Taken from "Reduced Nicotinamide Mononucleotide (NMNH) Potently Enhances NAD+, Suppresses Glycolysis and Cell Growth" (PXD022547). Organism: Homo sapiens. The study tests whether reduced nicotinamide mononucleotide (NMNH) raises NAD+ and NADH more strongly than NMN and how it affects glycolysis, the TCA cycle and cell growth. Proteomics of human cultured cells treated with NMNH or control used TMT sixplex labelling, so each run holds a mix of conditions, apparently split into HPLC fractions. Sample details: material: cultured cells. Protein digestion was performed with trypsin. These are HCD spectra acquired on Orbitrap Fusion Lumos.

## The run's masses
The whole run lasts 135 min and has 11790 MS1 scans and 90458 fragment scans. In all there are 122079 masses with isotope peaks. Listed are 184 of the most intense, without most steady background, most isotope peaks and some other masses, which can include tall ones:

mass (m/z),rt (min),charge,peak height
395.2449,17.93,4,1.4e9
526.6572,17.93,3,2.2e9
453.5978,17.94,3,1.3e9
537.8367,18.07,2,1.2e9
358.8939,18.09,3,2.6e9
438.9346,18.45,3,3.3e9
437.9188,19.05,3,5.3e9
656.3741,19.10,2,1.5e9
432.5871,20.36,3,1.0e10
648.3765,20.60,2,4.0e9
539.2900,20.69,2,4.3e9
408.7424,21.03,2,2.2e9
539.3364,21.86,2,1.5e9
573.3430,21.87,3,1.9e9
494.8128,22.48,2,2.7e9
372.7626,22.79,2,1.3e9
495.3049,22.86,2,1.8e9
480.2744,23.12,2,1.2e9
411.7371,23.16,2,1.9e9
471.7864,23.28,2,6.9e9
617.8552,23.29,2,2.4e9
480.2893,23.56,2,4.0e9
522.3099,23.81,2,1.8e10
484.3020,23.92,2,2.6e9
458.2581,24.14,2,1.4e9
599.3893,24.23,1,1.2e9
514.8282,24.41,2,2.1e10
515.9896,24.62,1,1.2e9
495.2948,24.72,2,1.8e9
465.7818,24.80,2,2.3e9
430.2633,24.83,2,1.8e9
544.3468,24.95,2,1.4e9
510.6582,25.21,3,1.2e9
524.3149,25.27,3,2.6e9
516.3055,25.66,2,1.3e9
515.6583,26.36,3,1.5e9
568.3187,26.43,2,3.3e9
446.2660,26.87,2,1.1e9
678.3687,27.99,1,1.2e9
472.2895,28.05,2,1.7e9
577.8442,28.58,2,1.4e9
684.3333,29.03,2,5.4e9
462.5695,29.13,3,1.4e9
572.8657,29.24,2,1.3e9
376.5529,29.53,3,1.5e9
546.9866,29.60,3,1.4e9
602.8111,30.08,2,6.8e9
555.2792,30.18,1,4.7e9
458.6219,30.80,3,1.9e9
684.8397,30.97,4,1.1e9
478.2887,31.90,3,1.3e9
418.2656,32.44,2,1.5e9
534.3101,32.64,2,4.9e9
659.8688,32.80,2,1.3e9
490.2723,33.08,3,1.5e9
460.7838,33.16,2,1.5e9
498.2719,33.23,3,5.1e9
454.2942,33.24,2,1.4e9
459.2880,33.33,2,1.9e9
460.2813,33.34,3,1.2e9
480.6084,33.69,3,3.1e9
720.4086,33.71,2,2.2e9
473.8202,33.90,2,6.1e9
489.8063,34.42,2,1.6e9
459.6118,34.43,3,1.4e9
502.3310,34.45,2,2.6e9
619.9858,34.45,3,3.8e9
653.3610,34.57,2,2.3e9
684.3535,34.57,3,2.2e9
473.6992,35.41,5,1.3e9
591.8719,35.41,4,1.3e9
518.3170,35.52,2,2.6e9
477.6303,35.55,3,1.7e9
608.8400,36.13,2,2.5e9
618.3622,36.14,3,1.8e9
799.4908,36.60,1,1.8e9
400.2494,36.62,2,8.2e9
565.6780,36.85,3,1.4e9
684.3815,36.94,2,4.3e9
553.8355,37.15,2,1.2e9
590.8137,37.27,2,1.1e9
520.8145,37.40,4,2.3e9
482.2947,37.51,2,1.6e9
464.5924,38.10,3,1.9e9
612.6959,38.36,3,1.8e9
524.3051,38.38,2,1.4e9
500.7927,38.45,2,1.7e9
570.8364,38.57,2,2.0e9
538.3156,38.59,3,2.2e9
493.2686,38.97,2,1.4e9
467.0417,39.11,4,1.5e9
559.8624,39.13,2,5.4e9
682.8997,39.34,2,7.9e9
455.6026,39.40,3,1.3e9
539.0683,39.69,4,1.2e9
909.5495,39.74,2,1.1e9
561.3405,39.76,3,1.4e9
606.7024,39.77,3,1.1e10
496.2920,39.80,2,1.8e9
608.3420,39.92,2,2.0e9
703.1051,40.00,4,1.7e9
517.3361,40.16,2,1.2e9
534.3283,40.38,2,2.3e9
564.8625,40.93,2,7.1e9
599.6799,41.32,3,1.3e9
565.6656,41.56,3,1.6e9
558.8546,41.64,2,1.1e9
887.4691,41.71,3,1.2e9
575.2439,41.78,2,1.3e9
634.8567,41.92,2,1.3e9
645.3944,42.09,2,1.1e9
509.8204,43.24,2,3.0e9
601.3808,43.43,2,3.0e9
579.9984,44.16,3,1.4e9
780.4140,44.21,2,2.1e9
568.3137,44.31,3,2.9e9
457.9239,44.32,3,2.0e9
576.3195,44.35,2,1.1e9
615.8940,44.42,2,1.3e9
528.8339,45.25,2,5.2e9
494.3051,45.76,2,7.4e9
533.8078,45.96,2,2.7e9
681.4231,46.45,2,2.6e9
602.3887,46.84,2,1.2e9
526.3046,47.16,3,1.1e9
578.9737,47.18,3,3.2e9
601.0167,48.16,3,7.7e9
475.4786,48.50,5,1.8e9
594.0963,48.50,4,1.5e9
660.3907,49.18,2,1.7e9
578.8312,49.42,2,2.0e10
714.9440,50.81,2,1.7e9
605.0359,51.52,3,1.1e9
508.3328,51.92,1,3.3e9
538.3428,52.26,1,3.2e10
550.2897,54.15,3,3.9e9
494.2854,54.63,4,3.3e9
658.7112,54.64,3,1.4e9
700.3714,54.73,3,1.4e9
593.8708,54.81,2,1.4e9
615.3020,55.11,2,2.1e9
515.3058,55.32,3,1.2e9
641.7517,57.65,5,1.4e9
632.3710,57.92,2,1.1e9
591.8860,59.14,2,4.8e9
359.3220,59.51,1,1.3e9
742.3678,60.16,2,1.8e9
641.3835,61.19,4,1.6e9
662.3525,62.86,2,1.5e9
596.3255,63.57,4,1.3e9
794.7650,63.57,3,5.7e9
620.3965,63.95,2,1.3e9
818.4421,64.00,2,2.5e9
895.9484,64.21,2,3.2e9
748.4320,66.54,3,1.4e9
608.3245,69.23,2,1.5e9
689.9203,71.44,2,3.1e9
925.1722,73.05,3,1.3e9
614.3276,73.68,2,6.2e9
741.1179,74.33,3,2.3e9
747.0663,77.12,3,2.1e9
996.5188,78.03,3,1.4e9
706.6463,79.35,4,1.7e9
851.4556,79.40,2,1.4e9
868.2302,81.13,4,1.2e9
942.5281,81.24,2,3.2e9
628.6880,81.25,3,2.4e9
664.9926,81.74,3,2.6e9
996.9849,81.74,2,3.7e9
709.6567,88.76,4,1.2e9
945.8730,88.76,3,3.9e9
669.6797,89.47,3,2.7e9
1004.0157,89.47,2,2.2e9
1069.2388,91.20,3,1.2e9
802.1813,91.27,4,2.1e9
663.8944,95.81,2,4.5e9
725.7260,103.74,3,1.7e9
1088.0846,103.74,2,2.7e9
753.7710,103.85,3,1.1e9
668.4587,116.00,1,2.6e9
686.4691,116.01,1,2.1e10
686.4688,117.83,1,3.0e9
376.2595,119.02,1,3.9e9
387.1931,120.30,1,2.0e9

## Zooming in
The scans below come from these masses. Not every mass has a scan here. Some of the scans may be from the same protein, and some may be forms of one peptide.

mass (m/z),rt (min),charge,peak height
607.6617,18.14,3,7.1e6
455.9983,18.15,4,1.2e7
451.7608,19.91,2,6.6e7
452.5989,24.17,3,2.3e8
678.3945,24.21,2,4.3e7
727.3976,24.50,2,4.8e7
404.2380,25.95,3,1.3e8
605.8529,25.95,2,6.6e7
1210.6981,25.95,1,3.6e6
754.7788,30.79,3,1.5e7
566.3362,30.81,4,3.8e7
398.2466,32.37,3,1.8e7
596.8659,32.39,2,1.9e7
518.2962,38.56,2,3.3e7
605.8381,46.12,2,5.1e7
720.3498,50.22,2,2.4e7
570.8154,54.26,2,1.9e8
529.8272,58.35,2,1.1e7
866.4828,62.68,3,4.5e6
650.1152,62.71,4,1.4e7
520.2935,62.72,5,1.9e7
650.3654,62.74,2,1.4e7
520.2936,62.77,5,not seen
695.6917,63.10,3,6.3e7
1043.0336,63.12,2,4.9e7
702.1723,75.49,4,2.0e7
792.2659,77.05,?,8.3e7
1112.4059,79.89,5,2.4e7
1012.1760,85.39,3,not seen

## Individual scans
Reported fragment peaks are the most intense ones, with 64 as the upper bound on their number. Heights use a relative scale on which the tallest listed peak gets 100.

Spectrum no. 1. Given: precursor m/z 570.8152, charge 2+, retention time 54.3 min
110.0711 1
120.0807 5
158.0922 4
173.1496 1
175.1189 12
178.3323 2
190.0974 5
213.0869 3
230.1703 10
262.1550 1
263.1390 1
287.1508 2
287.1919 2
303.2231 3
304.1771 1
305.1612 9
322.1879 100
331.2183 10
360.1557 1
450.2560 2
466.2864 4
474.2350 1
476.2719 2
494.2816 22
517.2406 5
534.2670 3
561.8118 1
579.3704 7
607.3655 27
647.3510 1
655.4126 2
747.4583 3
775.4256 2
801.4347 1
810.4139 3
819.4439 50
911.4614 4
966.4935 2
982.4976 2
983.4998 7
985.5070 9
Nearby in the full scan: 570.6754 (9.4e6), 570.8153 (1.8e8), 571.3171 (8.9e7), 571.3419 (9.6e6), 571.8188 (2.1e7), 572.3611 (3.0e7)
Annotated peaks: 175.1189 [y1] | 322.1879 [y2] | 534.2670 [y4] | 647.3510 [y5] | 810.4139 [y6] | 331.2183 [b1] | 494.2816 [b2] | 607.3655 [b3] | 819.4439 [b5] | 158.0922 [y1-NH3] | 304.1771 [y2-H2O] | 305.1612 [y2-NH3] | 517.2406 [y4-NH3] | 476.2719 [b2-H2O] | 801.4347 [b5-H2O] | 303.2231 [a1] | 466.2864 [a2] | 579.3704 [a3] | 561.8118 [p-H2O^2] | 213.0869 [internal PD] | 360.1557 [internal PDF] | 120.0807 [imm. F] | 230.1703 [whole tag]
ID: [TMT6plex]-TYLPDFR
Confidence: 99%
Source protein: GDP-L-fucose synthase (GFUS, Q13630)

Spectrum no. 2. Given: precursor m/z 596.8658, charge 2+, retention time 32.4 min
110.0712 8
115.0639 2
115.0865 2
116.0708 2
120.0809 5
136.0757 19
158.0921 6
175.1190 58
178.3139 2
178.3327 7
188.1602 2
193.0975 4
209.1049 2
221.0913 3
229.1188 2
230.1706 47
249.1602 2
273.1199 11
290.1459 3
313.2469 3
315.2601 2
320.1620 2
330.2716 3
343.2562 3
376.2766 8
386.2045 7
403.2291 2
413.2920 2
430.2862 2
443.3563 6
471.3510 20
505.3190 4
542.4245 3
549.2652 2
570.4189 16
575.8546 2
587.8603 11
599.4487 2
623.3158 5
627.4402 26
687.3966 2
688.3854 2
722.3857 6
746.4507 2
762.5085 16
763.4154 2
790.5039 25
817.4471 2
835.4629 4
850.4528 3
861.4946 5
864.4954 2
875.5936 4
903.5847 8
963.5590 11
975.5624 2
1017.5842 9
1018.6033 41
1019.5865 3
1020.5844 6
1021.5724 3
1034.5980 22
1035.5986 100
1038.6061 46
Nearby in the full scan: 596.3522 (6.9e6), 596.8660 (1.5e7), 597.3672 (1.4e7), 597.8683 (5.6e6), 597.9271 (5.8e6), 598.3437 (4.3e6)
Annotated peaks: 175.1190 [y1] | 290.1459 [y2] | 403.2291 [y3] | 623.3158 [y5] | 722.3857 [y6] | 835.4629 [y7] | 471.3510 [b2] | 570.4189 [b3] | 627.4402 [b4] | 790.5039 [b5] | 903.5847 [b6] | 1018.6033 [b7] | 158.0921 [y1-NH3] | 273.1199 [y2-NH3] | 386.2045 [y3-NH3] | 549.2652 [y4-NH3] | 330.2716 [a1] | 443.3563 [a2] | 542.4245 [a3] | 599.4487 [a4] | 762.5085 [a5] | 875.5936 [a6] | 587.8603 [p-H2O^2] | 193.0975 [internal GY-CO] | 221.0913 [internal GY] | 229.1188 [internal LD] | 320.1620 [internal VGY] | 136.0757 [imm. Y] | 230.1706 [whole tag]
ID: K[TMT6plex]LVGYLDR
Confidence: 85%
Other candidates: [TMT6plex]-KLVGYLDR (10%)
The peaks do not settle the modification site.
Source protein: Prosaposin (PSAP, P07602)

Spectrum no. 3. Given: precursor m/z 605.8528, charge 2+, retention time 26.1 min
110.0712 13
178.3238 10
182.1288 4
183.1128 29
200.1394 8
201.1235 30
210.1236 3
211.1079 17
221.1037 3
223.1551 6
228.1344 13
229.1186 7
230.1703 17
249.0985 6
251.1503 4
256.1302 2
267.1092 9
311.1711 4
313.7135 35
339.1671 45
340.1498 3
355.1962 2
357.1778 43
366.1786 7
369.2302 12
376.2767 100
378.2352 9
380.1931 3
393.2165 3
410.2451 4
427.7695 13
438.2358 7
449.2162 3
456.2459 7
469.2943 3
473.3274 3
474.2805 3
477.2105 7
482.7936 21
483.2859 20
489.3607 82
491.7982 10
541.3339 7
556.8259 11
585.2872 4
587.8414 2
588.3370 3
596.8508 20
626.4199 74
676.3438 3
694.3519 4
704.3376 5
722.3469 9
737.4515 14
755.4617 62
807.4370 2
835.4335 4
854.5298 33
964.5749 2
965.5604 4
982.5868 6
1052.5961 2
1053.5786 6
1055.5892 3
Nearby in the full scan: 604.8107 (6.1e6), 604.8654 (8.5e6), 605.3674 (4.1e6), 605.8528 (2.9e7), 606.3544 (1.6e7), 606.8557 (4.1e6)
Annotated peaks: 376.2767 [y1] | 489.3607 [y2] | 626.4199 [y3] | 755.4617 [y4] | 378.2352 [y4^2] | 854.5298 [y5] | 427.7695 [y5^2] | 982.5868 [y6] | 491.7982 [y6^2] | 541.3339 [y7^2] | 229.1186 [b2] | 357.1778 [b3] | 456.2459 [b4] | 585.2872 [b5] | 722.3469 [b6] | 835.4335 [b7] | 737.4515 [y4-H2O] | 369.2302 [y4-H2O^2] | 964.5749 [y6-H2O] | 965.5604 [y6-NH3] | 482.7936 [y6-H2O^2] | 483.2859 [y6-NH3^2] | 211.1079 [b2-H2O] | 339.1671 [b3-H2O] | 340.1498 [b3-NH3] | 438.2358 [b4-H2O] | 704.3376 [b6-H2O] | 201.1235 [a2] | 694.3519 [a6] | 807.4370 [a7] | 596.8508 [p-H2O^2] | 200.1394 [internal VQ-CO] | 223.1551 [internal HI-CO] | 228.1344 [internal VQ] | 249.0985 [internal EH-H2O] | 251.1503 [internal HI] | 267.1092 [internal EH] | 366.1786 [internal VEH] | 380.1931 [internal EHI] | 110.0712 [imm. H] | 230.1703 [whole tag]
ID: EVQVEHIK[TMT6plex]
Confidence: 99%
Source protein: Carboxymethylenebutenolidase homolog (CMBL, Q96DG6)

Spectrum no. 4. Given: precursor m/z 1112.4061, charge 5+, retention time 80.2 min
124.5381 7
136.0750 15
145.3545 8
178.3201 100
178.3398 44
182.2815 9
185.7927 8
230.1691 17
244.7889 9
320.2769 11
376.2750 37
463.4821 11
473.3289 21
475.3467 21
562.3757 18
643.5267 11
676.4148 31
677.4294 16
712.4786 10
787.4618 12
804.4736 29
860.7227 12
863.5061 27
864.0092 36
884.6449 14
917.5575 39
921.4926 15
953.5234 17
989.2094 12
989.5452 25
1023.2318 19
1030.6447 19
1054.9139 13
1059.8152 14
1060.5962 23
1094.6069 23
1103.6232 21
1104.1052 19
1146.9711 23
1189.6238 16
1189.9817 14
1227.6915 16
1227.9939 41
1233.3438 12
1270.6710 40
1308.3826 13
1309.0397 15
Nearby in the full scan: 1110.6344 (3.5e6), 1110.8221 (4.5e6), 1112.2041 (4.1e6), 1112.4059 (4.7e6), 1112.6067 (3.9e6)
Annotated peaks: no ion series assigned
ID: no reliable match

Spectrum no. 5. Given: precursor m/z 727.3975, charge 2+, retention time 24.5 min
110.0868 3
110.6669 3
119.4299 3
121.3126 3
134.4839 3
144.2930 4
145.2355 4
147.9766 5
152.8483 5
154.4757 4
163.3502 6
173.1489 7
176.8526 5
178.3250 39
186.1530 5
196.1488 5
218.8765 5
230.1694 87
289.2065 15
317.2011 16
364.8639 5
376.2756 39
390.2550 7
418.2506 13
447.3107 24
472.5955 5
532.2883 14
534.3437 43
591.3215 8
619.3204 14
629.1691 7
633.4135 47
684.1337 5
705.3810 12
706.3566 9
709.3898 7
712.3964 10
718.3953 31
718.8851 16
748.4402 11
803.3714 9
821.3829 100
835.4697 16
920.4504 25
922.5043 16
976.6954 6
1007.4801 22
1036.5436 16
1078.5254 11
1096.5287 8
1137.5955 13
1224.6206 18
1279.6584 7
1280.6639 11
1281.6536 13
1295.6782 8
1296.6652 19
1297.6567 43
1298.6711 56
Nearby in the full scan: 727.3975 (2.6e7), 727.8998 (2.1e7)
Annotated peaks: 376.2756 [y1] | 447.3107 [y2] | 534.3437 [y3] | 633.4135 [y4] | 748.4402 [y5] | 835.4697 [y6] | 922.5043 [y7] | 1036.5436 [y8] | 1137.5955 [y9] | 317.2011 [b1] | 418.2506 [b2] | 532.2883 [b3] | 619.3204 [b4] | 706.3566 [b5] | 821.3829 [b6] | 920.4504 [b7] | 1007.4801 [b8] | 1078.5254 [b9] | 803.3714 [b6-H2O] | 289.2065 [a1] | 390.2550 [a2] | 718.3953 [p-H2O^2] | 718.8851 [p-NH3^2] | 230.1694 [whole tag]
ID: [TMT6plex]-STNSSDVSAK[TMT6plex]
Confidence: 99%
Source protein: WD repeat and HMG-box DNA-binding protein 1 (WDHD1, O75717)

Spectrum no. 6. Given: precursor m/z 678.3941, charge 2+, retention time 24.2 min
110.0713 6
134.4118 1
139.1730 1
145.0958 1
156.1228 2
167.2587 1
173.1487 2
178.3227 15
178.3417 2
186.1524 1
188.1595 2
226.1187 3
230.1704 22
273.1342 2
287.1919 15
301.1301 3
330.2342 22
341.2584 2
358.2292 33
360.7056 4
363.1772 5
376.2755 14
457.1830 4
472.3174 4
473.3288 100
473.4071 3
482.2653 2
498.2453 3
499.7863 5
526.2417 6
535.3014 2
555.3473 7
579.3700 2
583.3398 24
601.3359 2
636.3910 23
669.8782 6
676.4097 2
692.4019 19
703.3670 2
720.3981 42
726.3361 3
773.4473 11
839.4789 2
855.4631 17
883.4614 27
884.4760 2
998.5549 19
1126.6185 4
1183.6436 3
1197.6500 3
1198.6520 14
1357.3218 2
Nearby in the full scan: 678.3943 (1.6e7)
Annotated peaks: 376.2755 [y1] | 473.3288 [y2] | 636.3910 [y3] | 773.4473 [y4] | 998.5549 [y6] | 499.7863 [y6^2] | 535.3014 [y7^2] | 287.1919 [b1] | 358.2292 [b2] | 583.3398 [b4] | 720.3981 [b5] | 360.7056 [b5^2] | 883.4614 [b6] | 884.4760 [y5-NH3] | 703.3670 [b5-NH3] | 330.2342 [a2] | 555.3473 [a4] | 692.4019 [a5] | 855.4631 [a6] | 669.8782 [p-NH3^2] | 226.1187 [internal PQ] | 273.1342 [internal HY-CO] | 301.1301 [internal HY] | 363.1772 [internal PQH] | 526.2417 [internal PQHY] | 110.0713 [imm. H] | 230.1704 [whole tag]
ID: [TMT6plex]-GAPQHYPK[TMT6plex]
Confidence: 99%
Source protein: Eukaryotic translation initiation factor 4 gamma 2 (EIF4G2, P78344)

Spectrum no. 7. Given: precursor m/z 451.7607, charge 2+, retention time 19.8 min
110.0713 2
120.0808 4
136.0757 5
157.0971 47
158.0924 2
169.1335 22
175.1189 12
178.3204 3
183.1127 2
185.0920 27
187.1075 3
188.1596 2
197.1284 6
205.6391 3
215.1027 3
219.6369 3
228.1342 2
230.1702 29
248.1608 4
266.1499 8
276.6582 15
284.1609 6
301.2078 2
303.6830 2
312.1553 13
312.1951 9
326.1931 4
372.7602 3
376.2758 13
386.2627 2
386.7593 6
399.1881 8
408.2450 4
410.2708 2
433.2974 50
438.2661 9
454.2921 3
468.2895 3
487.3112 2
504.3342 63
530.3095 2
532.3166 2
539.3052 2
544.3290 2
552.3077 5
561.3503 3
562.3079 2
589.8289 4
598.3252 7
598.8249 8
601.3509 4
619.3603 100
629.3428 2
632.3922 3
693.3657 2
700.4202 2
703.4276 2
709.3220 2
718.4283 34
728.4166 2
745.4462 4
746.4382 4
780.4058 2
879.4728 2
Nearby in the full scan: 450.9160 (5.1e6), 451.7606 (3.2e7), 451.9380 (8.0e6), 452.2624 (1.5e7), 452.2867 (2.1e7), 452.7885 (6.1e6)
Annotated peaks: 376.2758 [y1] | 433.2974 [y2] | 504.3342 [y3] | 619.3603 [y4] | 718.4283 [y5] | 408.2450 [y6^2] | 185.0920 [b2] | 284.1609 [b3] | 399.1881 [b4] | 487.3112 [y3-NH3] | 601.3509 [y4-H2O] | 700.4202 [y5-H2O] | 266.1499 [b3-H2O] | 157.0971 [a2] | 169.1335 [internal PV-CO] | 187.1075 [internal VD-CO] | 197.1284 [internal PV] | 215.1027 [internal VD] | 312.1553 [internal PVD] | 230.1702 [whole tag]
ID: SPVDAGK[TMT6plex]
Confidence: 99%
Source protein: Carboxymethylenebutenolidase homolog (CMBL, Q96DG6)

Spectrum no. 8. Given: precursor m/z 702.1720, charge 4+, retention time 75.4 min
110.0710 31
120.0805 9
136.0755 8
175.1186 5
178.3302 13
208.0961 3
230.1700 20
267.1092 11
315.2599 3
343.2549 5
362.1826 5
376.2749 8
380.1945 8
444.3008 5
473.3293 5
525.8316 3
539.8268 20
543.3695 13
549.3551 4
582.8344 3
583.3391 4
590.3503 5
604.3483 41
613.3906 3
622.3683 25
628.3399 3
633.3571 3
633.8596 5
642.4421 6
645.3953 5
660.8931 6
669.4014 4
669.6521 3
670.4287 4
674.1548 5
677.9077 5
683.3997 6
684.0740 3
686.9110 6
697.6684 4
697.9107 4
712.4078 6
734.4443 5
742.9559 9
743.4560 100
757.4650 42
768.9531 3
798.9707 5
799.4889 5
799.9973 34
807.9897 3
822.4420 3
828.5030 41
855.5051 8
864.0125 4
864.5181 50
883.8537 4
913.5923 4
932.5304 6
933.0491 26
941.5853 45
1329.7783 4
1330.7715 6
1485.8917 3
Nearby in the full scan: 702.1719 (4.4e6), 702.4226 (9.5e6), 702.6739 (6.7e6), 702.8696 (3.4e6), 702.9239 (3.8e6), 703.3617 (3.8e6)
Annotated peaks: 932.5304 [y7] | 645.3953 [y8^2] | 1485.8917 [y10] | 743.4560 [y10^2] | 799.9973 [y11^2] | 864.5181 [y12^2] | 933.0491 [y13^2] | 622.3683 [y13^3] | 343.2549 [b1] | 444.3008 [b2] | 543.3695 [b3] | 642.4421 [b4] | 757.4650 [b5] | 828.5030 [b6] | 941.5853 [b7] | 539.8268 [b8^2] | 604.3483 [b9^2] | 660.8931 [b10^2] | 734.4443 [y10-H2O^2] | 315.2599 [a1] | 913.5923 [a7] | 697.6684 [p-H2O^4] | 697.9107 [p-NH3^4] | 267.1092 [internal HE] | 362.1826 [internal LHE-H2O] | 380.1945 [internal LHE] | 110.0710 [imm. H] | 230.1700 [whole tag]
ID: [TMT6plex]-ITVVDALHEIPVK[TMT6plex]K[TMT6plex]GEGAEL
Confidence: 99%
Source protein: Insulin-like growth factor-binding protein 7 (IGFBP7, Q16270)

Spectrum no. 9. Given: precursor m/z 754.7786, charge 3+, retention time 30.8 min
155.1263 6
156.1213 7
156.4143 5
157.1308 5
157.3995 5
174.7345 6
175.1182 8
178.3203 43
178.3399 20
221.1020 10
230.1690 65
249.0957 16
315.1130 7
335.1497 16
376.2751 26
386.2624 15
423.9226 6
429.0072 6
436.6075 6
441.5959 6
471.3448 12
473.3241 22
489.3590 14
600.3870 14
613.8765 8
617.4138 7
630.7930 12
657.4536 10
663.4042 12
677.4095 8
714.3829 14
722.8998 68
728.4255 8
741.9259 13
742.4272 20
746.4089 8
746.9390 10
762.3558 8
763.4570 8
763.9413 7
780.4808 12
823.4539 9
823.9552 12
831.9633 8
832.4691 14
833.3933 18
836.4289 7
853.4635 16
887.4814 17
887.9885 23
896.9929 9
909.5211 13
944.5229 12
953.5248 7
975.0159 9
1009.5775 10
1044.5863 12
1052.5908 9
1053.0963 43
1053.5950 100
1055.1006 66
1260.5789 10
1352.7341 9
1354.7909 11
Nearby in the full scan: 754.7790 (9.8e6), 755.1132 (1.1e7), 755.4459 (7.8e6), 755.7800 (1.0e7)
Annotated peaks: 376.2751 [y1] | 489.3590 [y2] | 617.4138 [y3] | 780.4808 [y4] | 909.5211 [y5] | 763.4570 [y8^2] | 831.9633 [y9^2] | 471.3448 [b2] | 600.3870 [b3] | 677.4095 [b7^2] | 741.9259 [b8^2] | 823.4539 [b9^2] | 887.4814 [b10^2] | 887.9885 [y10-NH3^2] | 230.1690 [whole tag] | 742.4272 [b8^2+i] | 823.9552 [b9^2+i] | 832.4691 [y9^2+i]
ID: LK[TMT6plex]EHC[Carbamidomethyl]K[TMT6plex]VEYQIK[TMT6plex]
Confidence: 99%
Source protein: Carboxymethylenebutenolidase homolog (CMBL, Q96DG6)

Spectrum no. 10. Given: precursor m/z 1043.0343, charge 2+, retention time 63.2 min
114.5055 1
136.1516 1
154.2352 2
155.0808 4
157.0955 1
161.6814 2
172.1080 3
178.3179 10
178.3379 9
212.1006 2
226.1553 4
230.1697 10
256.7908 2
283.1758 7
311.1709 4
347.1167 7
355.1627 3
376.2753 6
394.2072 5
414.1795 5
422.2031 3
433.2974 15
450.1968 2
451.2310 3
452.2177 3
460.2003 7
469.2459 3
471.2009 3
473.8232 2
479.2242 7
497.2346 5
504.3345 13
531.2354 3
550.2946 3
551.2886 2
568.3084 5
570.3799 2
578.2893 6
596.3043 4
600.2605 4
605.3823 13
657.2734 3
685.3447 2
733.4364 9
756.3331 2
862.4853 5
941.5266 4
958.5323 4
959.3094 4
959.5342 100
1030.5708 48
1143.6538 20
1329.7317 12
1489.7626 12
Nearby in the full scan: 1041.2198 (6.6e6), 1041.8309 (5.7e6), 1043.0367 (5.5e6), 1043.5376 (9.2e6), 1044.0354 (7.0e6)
Annotated peaks: 376.2753 [y1] | 433.2974 [y2] | 504.3345 [y3] | 605.3823 [y4] | 733.4364 [y5] | 862.4853 [y6] | 959.5342 [y7] | 1030.5708 [y8] | 1143.6538 [y9] | 1329.7317 [y10] | 1489.7626 [y11] | 157.0955 [b2] | 497.2346 [b6] | 596.3043 [b7] | 756.3331 [b8] | 941.5266 [y7-H2O] | 422.2031 [b5-H2O] | 479.2242 [b6-H2O] | 578.2893 [b7-H2O] | 568.3084 [a7] | 155.0808 [internal GP] | 212.1006 [internal GPG] | 311.1709 [internal GPGV] | 347.1167 [internal C[Carbamidomethyl]W] | 355.1627 [internal PEQ] | 414.1795 [internal PGVC[Carbamidomethyl]] | 460.2003 [internal C[Carbamidomethyl]WL] | 531.2354 [internal C[Carbamidomethyl]WLA] | 600.2605 [internal PGVC[Carbamidomethyl]W] | 230.1697 [whole tag]
ID: VGEGPGVC[Carbamidomethyl]WLAPEQTAGK[TMT6plex]
Confidence: 99%
Source protein: Aminopeptidase B (RNPEP, Q9H4A4)

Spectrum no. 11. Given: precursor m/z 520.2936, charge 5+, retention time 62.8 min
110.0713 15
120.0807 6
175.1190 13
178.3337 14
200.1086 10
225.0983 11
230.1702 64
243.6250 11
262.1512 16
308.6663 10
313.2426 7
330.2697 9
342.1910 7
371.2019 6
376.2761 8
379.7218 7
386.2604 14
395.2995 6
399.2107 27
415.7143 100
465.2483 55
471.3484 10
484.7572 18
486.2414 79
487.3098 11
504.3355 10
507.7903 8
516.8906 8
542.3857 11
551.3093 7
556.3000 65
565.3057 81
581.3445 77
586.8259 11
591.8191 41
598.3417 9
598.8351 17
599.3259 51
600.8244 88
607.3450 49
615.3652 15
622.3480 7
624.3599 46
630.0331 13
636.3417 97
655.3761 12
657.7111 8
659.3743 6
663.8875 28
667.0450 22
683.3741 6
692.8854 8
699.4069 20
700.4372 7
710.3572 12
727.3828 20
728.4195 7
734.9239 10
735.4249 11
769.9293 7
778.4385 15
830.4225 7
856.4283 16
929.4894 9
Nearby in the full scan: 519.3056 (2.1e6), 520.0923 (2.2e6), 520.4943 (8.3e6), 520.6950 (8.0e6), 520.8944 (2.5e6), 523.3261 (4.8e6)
Annotated peaks: 175.1190 [y1] | 262.1512 [y2] | 399.2107 [y3] | 200.1086 [y3^2] | 486.2414 [y4] | 243.6250 [y4^2] | 599.3259 [y5] | 727.3828 [y6] | 856.4283 [y7] | 607.3450 [y8^2] | 663.8875 [y9^2] | 699.4069 [y10^2] | 734.9239 [y11^2] | 778.4385 [y12^2] | 308.6663 [b3^2] | 830.4225 [b5] | 415.7143 [b5^2] | 929.4894 [b6] | 465.2483 [b6^2] | 565.3057 [b8^2] | 600.8244 [b9^2] | 636.3417 [b10^2] | 692.8854 [b11^2] | 581.3445 [b12^3] | 624.3599 [b13^3] | 667.0450 [b14^3] | 710.3572 [y6-NH3] | 598.3417 [y8-H2O^2] | 598.8351 [y8-NH3^2] | 655.3761 [y9-NH3^2] | 769.9293 [y12-NH3^2] | 556.3000 [b8-H2O^2] | 591.8191 [b9-H2O^2] | 516.8906 [p-NH3^5] | 225.0983 [internal SH] | 371.2019 [internal RDV] | 471.3484 [internal LK[TMT6plex]] | 487.3098 [internal K[TMT6plex]E] | 542.3857 [internal ALK[TMT6plex]] | 615.3652 [internal K[TMT6plex]EQ] | 110.0713 [imm. H] | 230.1702 [whole tag] | 735.4249 [y11^2+i]
ID: [TMT6plex]-DRDVDVLSAALK[TMT6plex]EQLSHSR
Confidence: 99%
Source protein: Mitochondrial potassium channel (CCDC51, Q96ER9)

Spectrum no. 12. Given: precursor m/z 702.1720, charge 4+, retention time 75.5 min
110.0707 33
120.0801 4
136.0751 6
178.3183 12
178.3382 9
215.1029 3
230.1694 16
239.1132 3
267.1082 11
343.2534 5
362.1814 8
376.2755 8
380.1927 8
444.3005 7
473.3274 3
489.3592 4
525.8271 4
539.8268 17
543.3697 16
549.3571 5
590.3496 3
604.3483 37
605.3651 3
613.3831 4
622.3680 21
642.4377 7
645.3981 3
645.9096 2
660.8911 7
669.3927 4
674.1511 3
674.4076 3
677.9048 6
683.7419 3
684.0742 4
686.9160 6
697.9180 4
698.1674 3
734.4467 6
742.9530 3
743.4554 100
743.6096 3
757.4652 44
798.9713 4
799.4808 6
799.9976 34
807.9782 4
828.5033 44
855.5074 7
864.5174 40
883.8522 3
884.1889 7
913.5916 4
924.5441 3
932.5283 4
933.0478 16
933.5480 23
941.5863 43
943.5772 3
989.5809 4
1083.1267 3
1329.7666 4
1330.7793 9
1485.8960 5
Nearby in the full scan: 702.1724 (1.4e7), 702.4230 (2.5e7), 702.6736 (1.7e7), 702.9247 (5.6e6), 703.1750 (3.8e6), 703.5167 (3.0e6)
Same precursor as scan 8 and at about the same time. Shared peaks include that scan's y7, y8^2, y10, y10^2, y11^2, y12^2, y13^2 and y13^3.
Annotated peaks: 932.5283 [y7] | 645.3981 [y8^2] | 1485.8960 [y10] | 743.4554 [y10^2] | 799.9976 [y11^2] | 864.5174 [y12^2] | 933.0478 [y13^2] | 622.3680 [y13^3] | 989.5809 [y14^2] | 683.7419 [y15^3] | 343.2534 [b1] | 444.3005 [b2] | 543.3697 [b3] | 642.4377 [b4] | 757.4652 [b5] | 828.5033 [b6] | 941.5863 [b7] | 539.8268 [b8^2] | 604.3483 [b9^2] | 660.8911 [b10^2] | 734.4467 [y10-H2O^2] | 855.5074 [y12-H2O^2] | 913.5916 [a7] | 697.9180 [p-NH3^4] | 215.1029 [internal VD] | 239.1132 [internal HE-CO] | 267.1082 [internal HE] | 362.1814 [internal LHE-H2O] | 380.1927 [internal LHE] | 110.0707 [imm. H] | 230.1694 [whole tag] | 684.0742 [y15^3+i] | 698.1674 [p-NH3^4+i] | 933.5480 [y13^2+i]
ID: [TMT6plex]-ITVVDALHEIPVK[TMT6plex]K[TMT6plex]GEGAEL
Confidence: 99%
Source protein: Insulin-like growth factor-binding protein 7 (IGFBP7, Q16270)

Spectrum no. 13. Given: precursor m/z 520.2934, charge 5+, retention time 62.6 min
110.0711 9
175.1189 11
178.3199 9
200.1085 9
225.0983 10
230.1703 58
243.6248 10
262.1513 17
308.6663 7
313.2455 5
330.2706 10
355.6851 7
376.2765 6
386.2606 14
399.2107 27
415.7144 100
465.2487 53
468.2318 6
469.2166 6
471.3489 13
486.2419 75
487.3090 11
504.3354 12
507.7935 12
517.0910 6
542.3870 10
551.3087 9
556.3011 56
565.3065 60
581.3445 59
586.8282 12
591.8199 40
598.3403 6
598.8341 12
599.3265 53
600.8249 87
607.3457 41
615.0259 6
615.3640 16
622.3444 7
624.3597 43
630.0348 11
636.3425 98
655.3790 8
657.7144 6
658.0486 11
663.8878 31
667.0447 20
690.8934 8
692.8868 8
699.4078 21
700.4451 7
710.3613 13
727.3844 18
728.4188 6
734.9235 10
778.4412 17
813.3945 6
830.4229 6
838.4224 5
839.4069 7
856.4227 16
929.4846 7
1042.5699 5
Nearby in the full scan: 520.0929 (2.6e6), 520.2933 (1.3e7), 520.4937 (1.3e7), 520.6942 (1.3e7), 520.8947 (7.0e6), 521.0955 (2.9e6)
The same precursor as scan 11 and at about the same time. Recurring here: that scan's y5, y6, y7, y8^2, y9^2, y10^2, y11^2 and y12^2.
Annotated peaks: 175.1189 [y1] | 262.1513 [y2] | 399.2107 [y3] | 200.1085 [y3^2] | 486.2419 [y4] | 243.6248 [y4^2] | 599.3265 [y5] | 727.3844 [y6] | 856.4227 [y7] | 607.3457 [y8^2] | 663.8878 [y9^2] | 699.4078 [y10^2] | 734.9235 [y11^2] | 778.4412 [y12^2] | 308.6663 [b3^2] | 830.4229 [b5] | 415.7144 [b5^2] | 929.4846 [b6] | 465.2487 [b6^2] | 1042.5699 [b7] | 565.3065 [b8^2] | 600.8249 [b9^2] | 636.3425 [b10^2] | 692.8868 [b11^2] | 581.3445 [b12^3] | 624.3597 [b13^3] | 667.0447 [b14^3] | 468.2318 [y4-H2O] | 469.2166 [y4-NH3] | 710.3613 [y6-NH3] | 355.6851 [y6-NH3^2] | 838.4224 [y7-H2O] | 839.4069 [y7-NH3] | 598.3403 [y8-H2O^2] | 598.8341 [y8-NH3^2] | 655.3790 [y9-NH3^2] | 690.8934 [y10-NH3^2] | 813.3945 [b5-NH3] | 556.3011 [b8-H2O^2] | 591.8199 [b9-H2O^2] | 225.0983 [internal SH] | 471.3489 [internal LK[TMT6plex]] | 487.3090 [internal K[TMT6plex]E] | 542.3870 [internal ALK[TMT6plex]] | 615.3640 [internal K[TMT6plex]EQ] | 110.0711 [imm. H] | 230.1703 [whole tag]
ID: [TMT6plex]-DRDVDVLSAALK[TMT6plex]EQLSHSR
Confidence: 99%
Source protein: Mitochondrial potassium channel (CCDC51, Q96ER9)

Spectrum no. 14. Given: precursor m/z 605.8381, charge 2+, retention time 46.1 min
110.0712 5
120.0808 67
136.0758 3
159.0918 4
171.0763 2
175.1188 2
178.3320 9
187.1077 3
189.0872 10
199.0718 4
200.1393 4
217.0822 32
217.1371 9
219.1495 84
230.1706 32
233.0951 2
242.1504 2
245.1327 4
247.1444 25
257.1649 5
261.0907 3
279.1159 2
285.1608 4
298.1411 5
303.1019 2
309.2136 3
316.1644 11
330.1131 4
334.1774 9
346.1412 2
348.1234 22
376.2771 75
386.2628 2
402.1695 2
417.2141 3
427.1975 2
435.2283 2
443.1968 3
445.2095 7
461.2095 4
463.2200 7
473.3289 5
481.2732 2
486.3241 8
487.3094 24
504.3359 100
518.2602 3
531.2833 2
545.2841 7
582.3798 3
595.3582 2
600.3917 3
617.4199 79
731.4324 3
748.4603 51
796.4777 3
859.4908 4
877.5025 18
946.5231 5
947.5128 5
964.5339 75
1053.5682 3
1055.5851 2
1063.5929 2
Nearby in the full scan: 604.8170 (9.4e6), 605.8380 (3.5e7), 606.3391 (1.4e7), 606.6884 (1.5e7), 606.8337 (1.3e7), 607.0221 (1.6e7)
Annotated peaks: 376.2771 [y1] | 504.3359 [y2] | 617.4199 [y3] | 748.4603 [y4] | 877.5025 [y5] | 964.5339 [y6] | 247.1444 [b2] | 334.1774 [b3] | 463.2200 [b4] | 486.3241 [y2-H2O] | 487.3094 [y2-NH3] | 600.3917 [y3-NH3] | 731.4324 [y4-NH3] | 859.4908 [y5-H2O] | 946.5231 [y6-H2O] | 947.5128 [y6-NH3] | 316.1644 [b3-H2O] | 445.2095 [b4-H2O] | 219.1495 [a2] | 435.2283 [a4] | 187.1077 [internal VS] | 189.0872 [internal SE-CO] | 199.0718 [internal SE-H2O] | 217.0822 [internal SE] | 217.1371 [internal ML-CO] | 233.0951 [internal EM-CO] | 242.1504 [internal LQ] | 245.1327 [internal ML] | 261.0907 [internal EM] | 330.1131 [internal SEM-H2O] | 348.1234 [internal SEM] | 461.2095 [internal SEML] | 120.0808 [imm. F] | 230.1706 [whole tag]
ID: FVSEMLQK[TMT6plex]
Confidence: 99%
Source protein: Guanine deaminase (GDA, Q9Y2T3)

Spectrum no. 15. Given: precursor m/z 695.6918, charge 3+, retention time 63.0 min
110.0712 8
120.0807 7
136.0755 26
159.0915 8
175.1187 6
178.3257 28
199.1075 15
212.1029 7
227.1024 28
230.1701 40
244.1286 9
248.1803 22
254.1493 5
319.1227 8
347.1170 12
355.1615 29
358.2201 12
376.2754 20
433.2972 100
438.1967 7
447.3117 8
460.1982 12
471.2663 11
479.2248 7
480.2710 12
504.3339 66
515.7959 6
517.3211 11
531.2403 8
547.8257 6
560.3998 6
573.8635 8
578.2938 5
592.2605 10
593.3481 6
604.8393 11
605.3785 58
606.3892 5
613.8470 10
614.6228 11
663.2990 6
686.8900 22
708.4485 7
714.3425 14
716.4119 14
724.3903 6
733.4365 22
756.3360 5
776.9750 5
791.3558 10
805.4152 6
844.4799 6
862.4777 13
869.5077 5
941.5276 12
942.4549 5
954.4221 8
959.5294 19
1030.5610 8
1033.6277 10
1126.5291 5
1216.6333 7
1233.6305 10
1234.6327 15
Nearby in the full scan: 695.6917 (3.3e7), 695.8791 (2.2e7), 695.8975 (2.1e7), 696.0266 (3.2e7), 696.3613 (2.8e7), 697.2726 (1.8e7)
The same neutral mass as scan 10, in a different charge state and at about the same time. Shared peaks include scan 10's y1, y2, y3, y4, y5, y6, y7 and y8.
Annotated peaks: 376.2754 [y1] | 433.2972 [y2] | 504.3339 [y3] | 605.3785 [y4] | 733.4365 [y5] | 862.4777 [y6] | 959.5294 [y7] | 480.2710 [y7^2] | 1030.5610 [y8] | 515.7959 [y8^2] | 756.3360 [b8] | 1126.5291 [b11] | 716.4119 [y5-NH3] | 358.2201 [y5-H2O^2] | 844.4799 [y6-H2O] | 941.5276 [y7-H2O] | 471.2663 [y7-H2O^2] | 479.2248 [b6-H2O] | 578.2938 [b7-H2O] | 199.1075 [internal PE-CO] | 212.1029 [internal GPG] | 227.1024 [internal PE] | 254.1493 [internal PGV] | 319.1227 [internal C[Carbamidomethyl]W-CO] | 347.1170 [internal C[Carbamidomethyl]W] | 355.1615 [internal PEQ] | 460.1982 [internal C[Carbamidomethyl]WL] | 531.2403 [internal C[Carbamidomethyl]WLA] | 159.0915 [imm. W] | 230.1701 [whole tag]
ID: VGEGPGVC[Carbamidomethyl]WLAPEQTAGK[TMT6plex]
Confidence: 99%
Source protein: Aminopeptidase B (RNPEP, Q9H4A4)

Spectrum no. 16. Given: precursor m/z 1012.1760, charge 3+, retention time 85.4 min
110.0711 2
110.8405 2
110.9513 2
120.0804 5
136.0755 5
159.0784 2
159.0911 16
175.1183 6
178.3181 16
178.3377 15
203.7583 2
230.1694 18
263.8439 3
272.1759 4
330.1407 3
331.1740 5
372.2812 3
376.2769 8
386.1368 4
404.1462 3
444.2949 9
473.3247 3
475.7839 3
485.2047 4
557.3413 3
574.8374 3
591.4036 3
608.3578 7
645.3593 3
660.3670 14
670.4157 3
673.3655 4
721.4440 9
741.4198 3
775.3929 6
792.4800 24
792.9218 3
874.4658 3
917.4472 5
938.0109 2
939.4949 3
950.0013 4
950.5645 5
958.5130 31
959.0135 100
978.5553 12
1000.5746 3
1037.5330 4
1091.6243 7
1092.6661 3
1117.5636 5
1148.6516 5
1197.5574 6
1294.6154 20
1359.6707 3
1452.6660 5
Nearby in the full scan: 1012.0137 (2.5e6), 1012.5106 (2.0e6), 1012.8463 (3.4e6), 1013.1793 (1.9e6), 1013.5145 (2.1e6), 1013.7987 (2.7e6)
Annotated peaks: 175.1183 [y1] | 444.2949 [y4] | 660.3670 [y6] | 775.3929 [y7] | 874.4658 [y8] | 1037.5330 [y9] | 1197.5574 [y10] | 1294.6154 [y11] | 1452.6660 [y13] | 608.3578 [b3] | 721.4440 [b4] | 792.4800 [b5] | 978.5553 [b6] | 1091.6243 [b7] | 1148.6516 [b8] | 574.8374 [b8^2] | 950.5645 [a6] | 120.0804 [imm. F] | 136.0755 [imm. Y] | 159.0911 [imm. W] | 230.1694 [whole tag]
ID: K[TMT6plex]SYLAWIGFSAEGTPC[Carbamidomethyl]YVDSEGIVR
Confidence: 75%
Other candidates: [TMT6plex]-KSYLAWIGFSAEGTPC[Carbamidomethyl]YVDSEGIVR (20%)
The peaks do not settle the modification site.
Source protein: WD repeat and HMG-box DNA-binding protein 1 (WDHD1, O75717)

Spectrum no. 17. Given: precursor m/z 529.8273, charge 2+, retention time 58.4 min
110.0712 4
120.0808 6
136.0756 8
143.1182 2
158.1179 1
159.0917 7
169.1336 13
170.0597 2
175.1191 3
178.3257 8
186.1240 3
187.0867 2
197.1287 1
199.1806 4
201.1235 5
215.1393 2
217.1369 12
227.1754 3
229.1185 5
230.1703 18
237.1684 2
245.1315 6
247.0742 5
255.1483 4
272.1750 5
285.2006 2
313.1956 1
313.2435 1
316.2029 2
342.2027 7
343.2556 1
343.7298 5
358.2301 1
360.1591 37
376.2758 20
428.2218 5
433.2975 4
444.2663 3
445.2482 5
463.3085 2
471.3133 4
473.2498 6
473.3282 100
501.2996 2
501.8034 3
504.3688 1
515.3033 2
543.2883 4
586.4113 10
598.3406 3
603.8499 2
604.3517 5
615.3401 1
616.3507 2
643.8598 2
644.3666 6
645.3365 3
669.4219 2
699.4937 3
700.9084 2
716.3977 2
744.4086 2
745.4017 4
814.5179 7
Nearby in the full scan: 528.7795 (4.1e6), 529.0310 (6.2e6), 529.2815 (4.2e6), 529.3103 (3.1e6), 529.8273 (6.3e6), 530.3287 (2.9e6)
Annotated peaks: 376.2758 [y1] | 473.3282 [y2] | 586.4113 [y3] | 699.4937 [y4] | 814.5179 [y5] | 245.1315 [b2] | 360.1591 [b3] | 217.1369 [a2] | 199.1806 [internal LL-CO] | 201.1235 [internal DL-CO] | 227.1754 [internal LL] | 229.1185 [internal DL] | 247.0742 [internal MD] | 342.2027 [internal DLL] | 230.1703 [whole tag]
ID: LMDLLPK[TMT6plex]
Confidence: 90%
Source protein: Cleavage and polyadenylation specificity factor subunit 6 (CPSF6, Q16630) (or a close relative)

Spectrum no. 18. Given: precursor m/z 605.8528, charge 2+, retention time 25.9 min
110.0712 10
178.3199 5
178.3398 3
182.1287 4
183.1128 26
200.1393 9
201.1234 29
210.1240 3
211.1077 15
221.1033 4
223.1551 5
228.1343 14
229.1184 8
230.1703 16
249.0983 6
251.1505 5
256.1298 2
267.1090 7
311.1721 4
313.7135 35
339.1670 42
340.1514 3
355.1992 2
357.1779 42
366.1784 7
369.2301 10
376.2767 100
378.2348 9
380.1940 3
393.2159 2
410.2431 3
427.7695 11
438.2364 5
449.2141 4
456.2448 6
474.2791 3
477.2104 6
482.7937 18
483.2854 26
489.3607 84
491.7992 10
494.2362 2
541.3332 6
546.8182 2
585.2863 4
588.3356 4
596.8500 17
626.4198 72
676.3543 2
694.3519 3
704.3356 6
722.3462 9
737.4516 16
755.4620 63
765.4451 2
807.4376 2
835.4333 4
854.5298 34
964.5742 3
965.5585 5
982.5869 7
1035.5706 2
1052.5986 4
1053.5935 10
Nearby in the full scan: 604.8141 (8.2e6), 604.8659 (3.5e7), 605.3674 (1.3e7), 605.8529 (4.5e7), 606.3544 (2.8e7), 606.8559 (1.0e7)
The same precursor as scan 3 and at about the same time. Shared peaks include scan 3's y3, y4, y4^2, y5, y5^2, y6, y6^2 and y7^2.
Annotated peaks: 376.2767 [y1] | 489.3607 [y2] | 626.4198 [y3] | 755.4620 [y4] | 378.2348 [y4^2] | 854.5298 [y5] | 427.7695 [y5^2] | 982.5869 [y6] | 491.7992 [y6^2] | 541.3332 [y7^2] | 229.1184 [b2] | 357.1779 [b3] | 456.2448 [b4] | 585.2863 [b5] | 722.3462 [b6] | 835.4333 [b7] | 737.4516 [y4-H2O] | 369.2301 [y4-H2O^2] | 964.5742 [y6-H2O] | 965.5585 [y6-NH3] | 482.7937 [y6-H2O^2] | 483.2854 [y6-NH3^2] | 211.1077 [b2-H2O] | 339.1670 [b3-H2O] | 340.1514 [b3-NH3] | 438.2364 [b4-H2O] | 704.3356 [b6-H2O] | 201.1234 [a2] | 694.3519 [a6] | 807.4376 [a7] | 596.8500 [p-H2O^2] | 200.1393 [internal VQ-CO] | 223.1551 [internal HI-CO] | 228.1343 [internal VQ] | 249.0983 [internal EH-H2O] | 251.1505 [internal HI] | 267.1090 [internal EH] | 366.1784 [internal VEH] | 380.1940 [internal EHI] | 494.2362 [internal QVEH] | 110.0712 [imm. H] | 230.1703 [whole tag]
ID: EVQVEHIK[TMT6plex]
Confidence: 99%
Source protein: Carboxymethylenebutenolidase homolog (CMBL, Q96DG6)

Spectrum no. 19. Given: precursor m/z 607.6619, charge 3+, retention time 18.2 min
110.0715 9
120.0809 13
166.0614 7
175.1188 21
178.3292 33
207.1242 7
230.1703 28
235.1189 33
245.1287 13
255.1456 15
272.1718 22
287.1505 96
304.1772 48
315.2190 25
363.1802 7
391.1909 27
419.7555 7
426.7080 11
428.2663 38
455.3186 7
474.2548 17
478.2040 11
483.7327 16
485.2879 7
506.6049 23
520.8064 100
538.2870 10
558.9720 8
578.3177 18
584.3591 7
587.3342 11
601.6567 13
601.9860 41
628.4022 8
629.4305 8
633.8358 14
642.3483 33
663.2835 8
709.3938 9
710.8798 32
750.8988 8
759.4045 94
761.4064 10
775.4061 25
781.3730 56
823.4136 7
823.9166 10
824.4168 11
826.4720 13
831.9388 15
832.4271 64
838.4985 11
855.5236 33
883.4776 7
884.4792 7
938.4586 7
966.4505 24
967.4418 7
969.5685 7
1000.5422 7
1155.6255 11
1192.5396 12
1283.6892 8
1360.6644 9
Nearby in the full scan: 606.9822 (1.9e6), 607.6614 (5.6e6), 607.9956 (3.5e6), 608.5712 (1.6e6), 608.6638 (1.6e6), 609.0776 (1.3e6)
Annotated peaks: 175.1188 [y1] | 272.1718 [y2] | 629.4305 [y3] | 315.2190 [y3^2] | 855.5236 [y5] | 428.2663 [y5^2] | 969.5685 [y6] | 485.2879 [y6^2] | 520.8064 [y7^2] | 1155.6255 [y8] | 578.3177 [y8^2] | 1283.6892 [y9] | 642.3483 [y9^2] | 710.8798 [y10^2] | 474.2548 [y10^3] | 759.4045 [y11^2] | 506.6049 [y11^3] | 304.1772 [b2] | 538.2870 [b4] | 781.3730 [b6] | 391.1909 [b6^2] | 426.7080 [b7^2] | 966.4505 [b8] | 483.7327 [b8^2] | 1192.5396 [b10] | 775.4061 [b11^2] | 255.1456 [y2-NH3] | 838.4985 [y5-NH3] | 419.7555 [y5-NH3^2] | 633.8358 [y9-NH3^2] | 287.1505 [b2-NH3] | 938.4586 [a8] | 601.6567 [p-H2O^3] | 601.9860 [p-NH3^3] | 207.1242 [internal PH-CO] | 235.1189 [internal PH] | 363.1802 [internal PHQ] | 455.3186 [internal K[TMT6plex]P] | 478.2040 [internal PHQD] | 584.3591 [internal PEK[TMT6plex]] | 663.2835 [internal PHQDAN] | 110.0715 [imm. H] | 120.0809 [imm. F] | 230.1703 [whole tag]
ID: FRPHQDANPEK[TMT6plex]PR
Confidence: 99%
Source protein: Cell surface hyaluronidase CEMIP2 (CEMIP2, Q9UHN6)

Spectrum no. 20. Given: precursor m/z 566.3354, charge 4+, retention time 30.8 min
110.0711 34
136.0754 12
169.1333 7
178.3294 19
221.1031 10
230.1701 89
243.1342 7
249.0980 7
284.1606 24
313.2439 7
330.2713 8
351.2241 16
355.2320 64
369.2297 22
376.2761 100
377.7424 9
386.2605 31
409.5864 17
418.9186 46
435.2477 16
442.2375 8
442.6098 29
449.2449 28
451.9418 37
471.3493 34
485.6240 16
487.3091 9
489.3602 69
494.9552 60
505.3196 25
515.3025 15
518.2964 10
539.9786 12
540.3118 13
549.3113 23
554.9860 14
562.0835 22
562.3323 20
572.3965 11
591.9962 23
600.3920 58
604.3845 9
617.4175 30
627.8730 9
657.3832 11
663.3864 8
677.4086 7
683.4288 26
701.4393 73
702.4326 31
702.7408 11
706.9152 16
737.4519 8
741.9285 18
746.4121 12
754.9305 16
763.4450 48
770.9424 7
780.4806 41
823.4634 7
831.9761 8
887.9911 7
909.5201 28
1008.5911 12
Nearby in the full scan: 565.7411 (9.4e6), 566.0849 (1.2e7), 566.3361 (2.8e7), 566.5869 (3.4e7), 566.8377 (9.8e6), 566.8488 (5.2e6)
The same neutral mass as scan 9, at another charge and at about the same time. Recurring here: that scan's b9^2, y1, y2, y3, y4, y5, y8^2 and y9^2.
Annotated peaks: 376.2761 [y1] | 489.3602 [y2] | 617.4175 [y3] | 780.4806 [y4] | 909.5201 [y5] | 1008.5911 [y6] | 683.4288 [y7^2] | 763.4450 [y8^2] | 831.9761 [y9^2] | 554.9860 [y9^3] | 471.3493 [b2] | 600.3920 [b3] | 737.4519 [b4] | 369.2297 [b4^2] | 449.2449 [b5^2] | 627.8730 [b6^2] | 418.9186 [b6^3] | 677.4086 [b7^2] | 451.9418 [b7^3] | 741.9285 [b8^2] | 494.9552 [b8^3] | 823.4634 [b9^2] | 549.3113 [b9^3] | 591.9962 [b10^3] | 754.9305 [y8-NH3^2] | 887.9911 [y10-NH3^2] | 572.3965 [a3] | 562.0835 [p-NH3^4] | 487.3091 [internal K[TMT6plex]E] | 518.2964 [internal C[Carbamidomethyl]K[TMT6plex]] | 746.4121 [internal C[Carbamidomethyl]K[TMT6plex]VE] | 110.0711 [imm. H] | 136.0754 [imm. Y] | 230.1701 [whole tag] | 562.3323 [p-NH3^4+i]
ID: LK[TMT6plex]EHC[Carbamidomethyl]K[TMT6plex]VEYQIK[TMT6plex]
Confidence: 99%
Source protein: Carboxymethylenebutenolidase homolog (CMBL, Q96DG6)

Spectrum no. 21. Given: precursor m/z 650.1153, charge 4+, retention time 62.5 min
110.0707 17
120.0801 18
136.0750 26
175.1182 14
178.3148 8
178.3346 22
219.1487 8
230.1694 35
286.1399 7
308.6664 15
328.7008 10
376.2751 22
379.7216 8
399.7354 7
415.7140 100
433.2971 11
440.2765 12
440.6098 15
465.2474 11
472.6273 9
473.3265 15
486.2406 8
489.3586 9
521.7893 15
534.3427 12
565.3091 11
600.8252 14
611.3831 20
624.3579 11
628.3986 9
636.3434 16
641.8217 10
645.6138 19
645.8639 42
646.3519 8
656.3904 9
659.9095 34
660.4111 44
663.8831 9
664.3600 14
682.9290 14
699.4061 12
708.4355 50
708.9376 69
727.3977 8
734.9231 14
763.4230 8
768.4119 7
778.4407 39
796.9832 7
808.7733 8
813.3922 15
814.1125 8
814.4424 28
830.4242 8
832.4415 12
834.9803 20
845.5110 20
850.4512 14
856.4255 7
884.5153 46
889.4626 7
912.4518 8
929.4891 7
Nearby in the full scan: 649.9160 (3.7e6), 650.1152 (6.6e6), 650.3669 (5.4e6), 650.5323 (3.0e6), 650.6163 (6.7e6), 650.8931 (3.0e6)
Same neutral mass as scan 11, at another charge and at about the same time. The peaks in common include scan 11's b13^3, y1, y4, y7, y9^2, y10^2, y11^2 and y12^2.
Annotated peaks: 175.1182 [y1] | 486.2406 [y4] | 856.4255 [y7] | 663.8831 [y9^2] | 699.4061 [y10^2] | 734.9231 [y11^2] | 778.4407 [y12^2] | 834.9803 [y13^2] | 884.5153 [y14^2] | 308.6664 [b3^2] | 830.4242 [b5] | 415.7140 [b5^2] | 929.4891 [b6] | 465.2474 [b6^2] | 521.7893 [b7^2] | 565.3091 [b8^2] | 600.8252 [b9^2] | 636.3434 [b10^2] | 624.3579 [b13^3] | 813.3922 [b5-NH3] | 912.4518 [b6-NH3] | 645.6138 [p-H2O^4] | 645.8639 [p-NH3^4] | 110.0707 [imm. H] | 230.1694 [whole tag]
ID: [TMT6plex]-DRDVDVLSAALK[TMT6plex]EQLSHSR
Confidence: 99%
Source protein: Mitochondrial potassium channel (CCDC51, Q96ER9)

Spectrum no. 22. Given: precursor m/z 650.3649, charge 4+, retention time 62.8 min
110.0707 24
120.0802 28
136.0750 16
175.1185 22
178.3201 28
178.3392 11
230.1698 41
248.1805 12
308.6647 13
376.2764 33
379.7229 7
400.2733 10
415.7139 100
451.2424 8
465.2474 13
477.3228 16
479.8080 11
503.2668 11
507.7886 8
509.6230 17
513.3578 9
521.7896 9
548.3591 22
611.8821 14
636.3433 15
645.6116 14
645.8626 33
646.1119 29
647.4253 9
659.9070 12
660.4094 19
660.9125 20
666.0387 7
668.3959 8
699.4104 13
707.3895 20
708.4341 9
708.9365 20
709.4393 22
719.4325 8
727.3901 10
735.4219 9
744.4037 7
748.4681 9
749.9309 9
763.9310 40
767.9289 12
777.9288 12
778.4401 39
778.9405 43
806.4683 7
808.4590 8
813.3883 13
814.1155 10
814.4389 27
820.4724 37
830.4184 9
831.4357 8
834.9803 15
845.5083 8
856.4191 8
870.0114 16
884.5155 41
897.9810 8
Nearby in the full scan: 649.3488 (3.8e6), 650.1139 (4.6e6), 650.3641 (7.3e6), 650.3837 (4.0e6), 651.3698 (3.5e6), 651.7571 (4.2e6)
Annotated peaks: 175.1185 [y1] | 727.3901 [y6] | 856.4191 [y7] | 699.4104 [y10^2] | 778.4401 [y12^2] | 834.9803 [y13^2] | 884.5155 [y14^2] | 308.6647 [b3^2] | 830.4184 [b5] | 415.7139 [b5^2] | 465.2474 [b6^2] | 521.7896 [b7^2] | 636.3433 [b10^2] | 813.3883 [b5-NH3] | 645.6116 [p-H2O^4] | 645.8626 [p-NH3^4] | 110.0707 [imm. H] | 230.1698 [whole tag] | 646.1119 [p-NH3^4+i] | 778.9405 [y12^2+i]
ID: [TMT6plex]-DRDVDVLSAALK[TMT6plex]EQLSHSR selected as M+1
Confidence: 99%
Source protein: Mitochondrial potassium channel (CCDC51, Q96ER9)

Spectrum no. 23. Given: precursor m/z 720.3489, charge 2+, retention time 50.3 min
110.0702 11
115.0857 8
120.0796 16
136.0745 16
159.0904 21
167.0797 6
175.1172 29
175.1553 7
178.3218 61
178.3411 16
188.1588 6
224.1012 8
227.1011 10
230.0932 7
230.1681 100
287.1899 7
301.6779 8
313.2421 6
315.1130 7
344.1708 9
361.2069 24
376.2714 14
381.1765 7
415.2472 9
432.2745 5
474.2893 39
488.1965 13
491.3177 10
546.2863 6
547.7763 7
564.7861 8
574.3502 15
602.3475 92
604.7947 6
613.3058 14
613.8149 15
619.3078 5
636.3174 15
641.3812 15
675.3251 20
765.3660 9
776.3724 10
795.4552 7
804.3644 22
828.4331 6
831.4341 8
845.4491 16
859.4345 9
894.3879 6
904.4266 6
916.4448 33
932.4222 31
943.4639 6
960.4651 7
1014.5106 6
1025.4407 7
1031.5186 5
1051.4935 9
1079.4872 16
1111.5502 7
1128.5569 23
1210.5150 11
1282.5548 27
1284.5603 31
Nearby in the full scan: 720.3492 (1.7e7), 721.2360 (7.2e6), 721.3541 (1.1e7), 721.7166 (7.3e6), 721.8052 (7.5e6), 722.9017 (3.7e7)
Annotated peaks: 175.1172 [y1] | 636.3174 [y4] | 765.3660 [y5] | 894.3879 [y6] | 1025.4407 [y7] | 287.1899 [b1] | 415.2472 [b2] | 546.2863 [b3] | 675.3251 [b4] | 804.3644 [b5] | 932.4222 [b6] | 1079.4872 [b7] | 344.1708 [y2-NH3] | 776.3724 [a5] | 904.4266 [a6] | 1051.4935 [a7] | 120.0796 [imm. F] | 159.0904 [imm. W] | 230.1681 [whole tag]
ID: [TMT6plex]-GQMEEQFWR
Confidence: 99%
Source protein: WD repeat and HMG-box DNA-binding protein 1 (WDHD1, O75717)

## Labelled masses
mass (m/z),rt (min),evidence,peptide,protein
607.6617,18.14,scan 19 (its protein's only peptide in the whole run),FRPHQDANPEK[TMT6plex]PR,CEMIP2 (rests on one peptide)
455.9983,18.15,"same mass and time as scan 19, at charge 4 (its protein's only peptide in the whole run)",FRPHQDANPEK[TMT6plex]PR,CEMIP2 (rests on one peptide)
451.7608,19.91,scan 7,SPVDAGK[TMT6plex],CMBL
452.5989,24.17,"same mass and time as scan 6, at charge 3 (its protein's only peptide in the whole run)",[TMT6plex]-GAPQHYPK[TMT6plex],EIF4G2 (rests on one peptide)
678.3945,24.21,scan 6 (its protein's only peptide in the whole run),[TMT6plex]-GAPQHYPK[TMT6plex],EIF4G2 (rests on one peptide)
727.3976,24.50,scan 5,[TMT6plex]-STNSSDVSAK[TMT6plex],WDHD1
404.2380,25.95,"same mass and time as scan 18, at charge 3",EVQVEHIK[TMT6plex],CMBL
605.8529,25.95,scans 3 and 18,EVQVEHIK[TMT6plex],CMBL
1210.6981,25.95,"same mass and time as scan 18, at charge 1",EVQVEHIK[TMT6plex],CMBL
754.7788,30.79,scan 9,LK[TMT6plex]EHC[Carbamidomethyl]K[TMT6plex]VEYQIK[TMT6plex],CMBL
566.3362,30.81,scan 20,LK[TMT6plex]EHC[Carbamidomethyl]K[TMT6plex]VEYQIK[TMT6plex],CMBL
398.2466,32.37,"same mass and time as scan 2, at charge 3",K[TMT6plex]LVGYLDR (site uncertain),PSAP
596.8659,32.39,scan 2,K[TMT6plex]LVGYLDR (site uncertain),PSAP
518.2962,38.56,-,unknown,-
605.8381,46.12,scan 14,FVSEMLQK[TMT6plex],GDA
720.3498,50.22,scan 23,[TMT6plex]-GQMEEQFWR,WDHD1
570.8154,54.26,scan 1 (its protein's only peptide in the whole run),[TMT6plex]-TYLPDFR,GFUS (rests on one peptide)
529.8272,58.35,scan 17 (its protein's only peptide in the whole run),LMDLLPK[TMT6plex],CPSF6 (or a close relative) (rests on one peptide)
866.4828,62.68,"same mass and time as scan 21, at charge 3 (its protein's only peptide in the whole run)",[TMT6plex]-DRDVDVLSAALK[TMT6plex]EQLSHSR,CCDC51 (rests on one peptide)
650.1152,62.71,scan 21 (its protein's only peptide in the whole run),[TMT6plex]-DRDVDVLSAALK[TMT6plex]EQLSHSR,CCDC51 (rests on one peptide)
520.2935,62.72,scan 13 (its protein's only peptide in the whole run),[TMT6plex]-DRDVDVLSAALK[TMT6plex]EQLSHSR,CCDC51 (rests on one peptide)
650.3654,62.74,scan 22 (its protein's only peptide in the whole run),[TMT6plex]-DRDVDVLSAALK[TMT6plex]EQLSHSR selected as M+1,CCDC51 (rests on one peptide)
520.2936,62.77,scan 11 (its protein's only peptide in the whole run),[TMT6plex]-DRDVDVLSAALK[TMT6plex]EQLSHSR,CCDC51 (rests on one peptide)
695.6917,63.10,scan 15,VGEGPGVC[Carbamidomethyl]WLAPEQTAGK[TMT6plex],RNPEP
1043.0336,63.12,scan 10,VGEGPGVC[Carbamidomethyl]WLAPEQTAGK[TMT6plex],RNPEP
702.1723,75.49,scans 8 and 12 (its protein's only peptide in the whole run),[TMT6plex]-ITVVDALHEIPVK[TMT6plex]K[TMT6plex]GEGAEL,IGFBP7 (rests on one peptide)
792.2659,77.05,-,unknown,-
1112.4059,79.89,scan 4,unknown,-
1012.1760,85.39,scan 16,K[TMT6plex]SYLAWIGFSAEGTPC[Carbamidomethyl]YVDSEGIVR (site uncertain),WDHD1

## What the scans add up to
- Scans 3, 7, 9, 18 and 20: 3 peptides of Carboxymethylenebutenolidase homolog (CMBL, Q96DG6). These scans cover residues 24-31, 37-43 and 194-205 of its 245 residues.
- Scans 5, 16 and 23: 3 peptides of WD repeat and HMG-box DNA-binding protein 1 (WDHD1, O75717). These scans cover residues 624-648, 723-731 and 890-899 of its 1129 residues.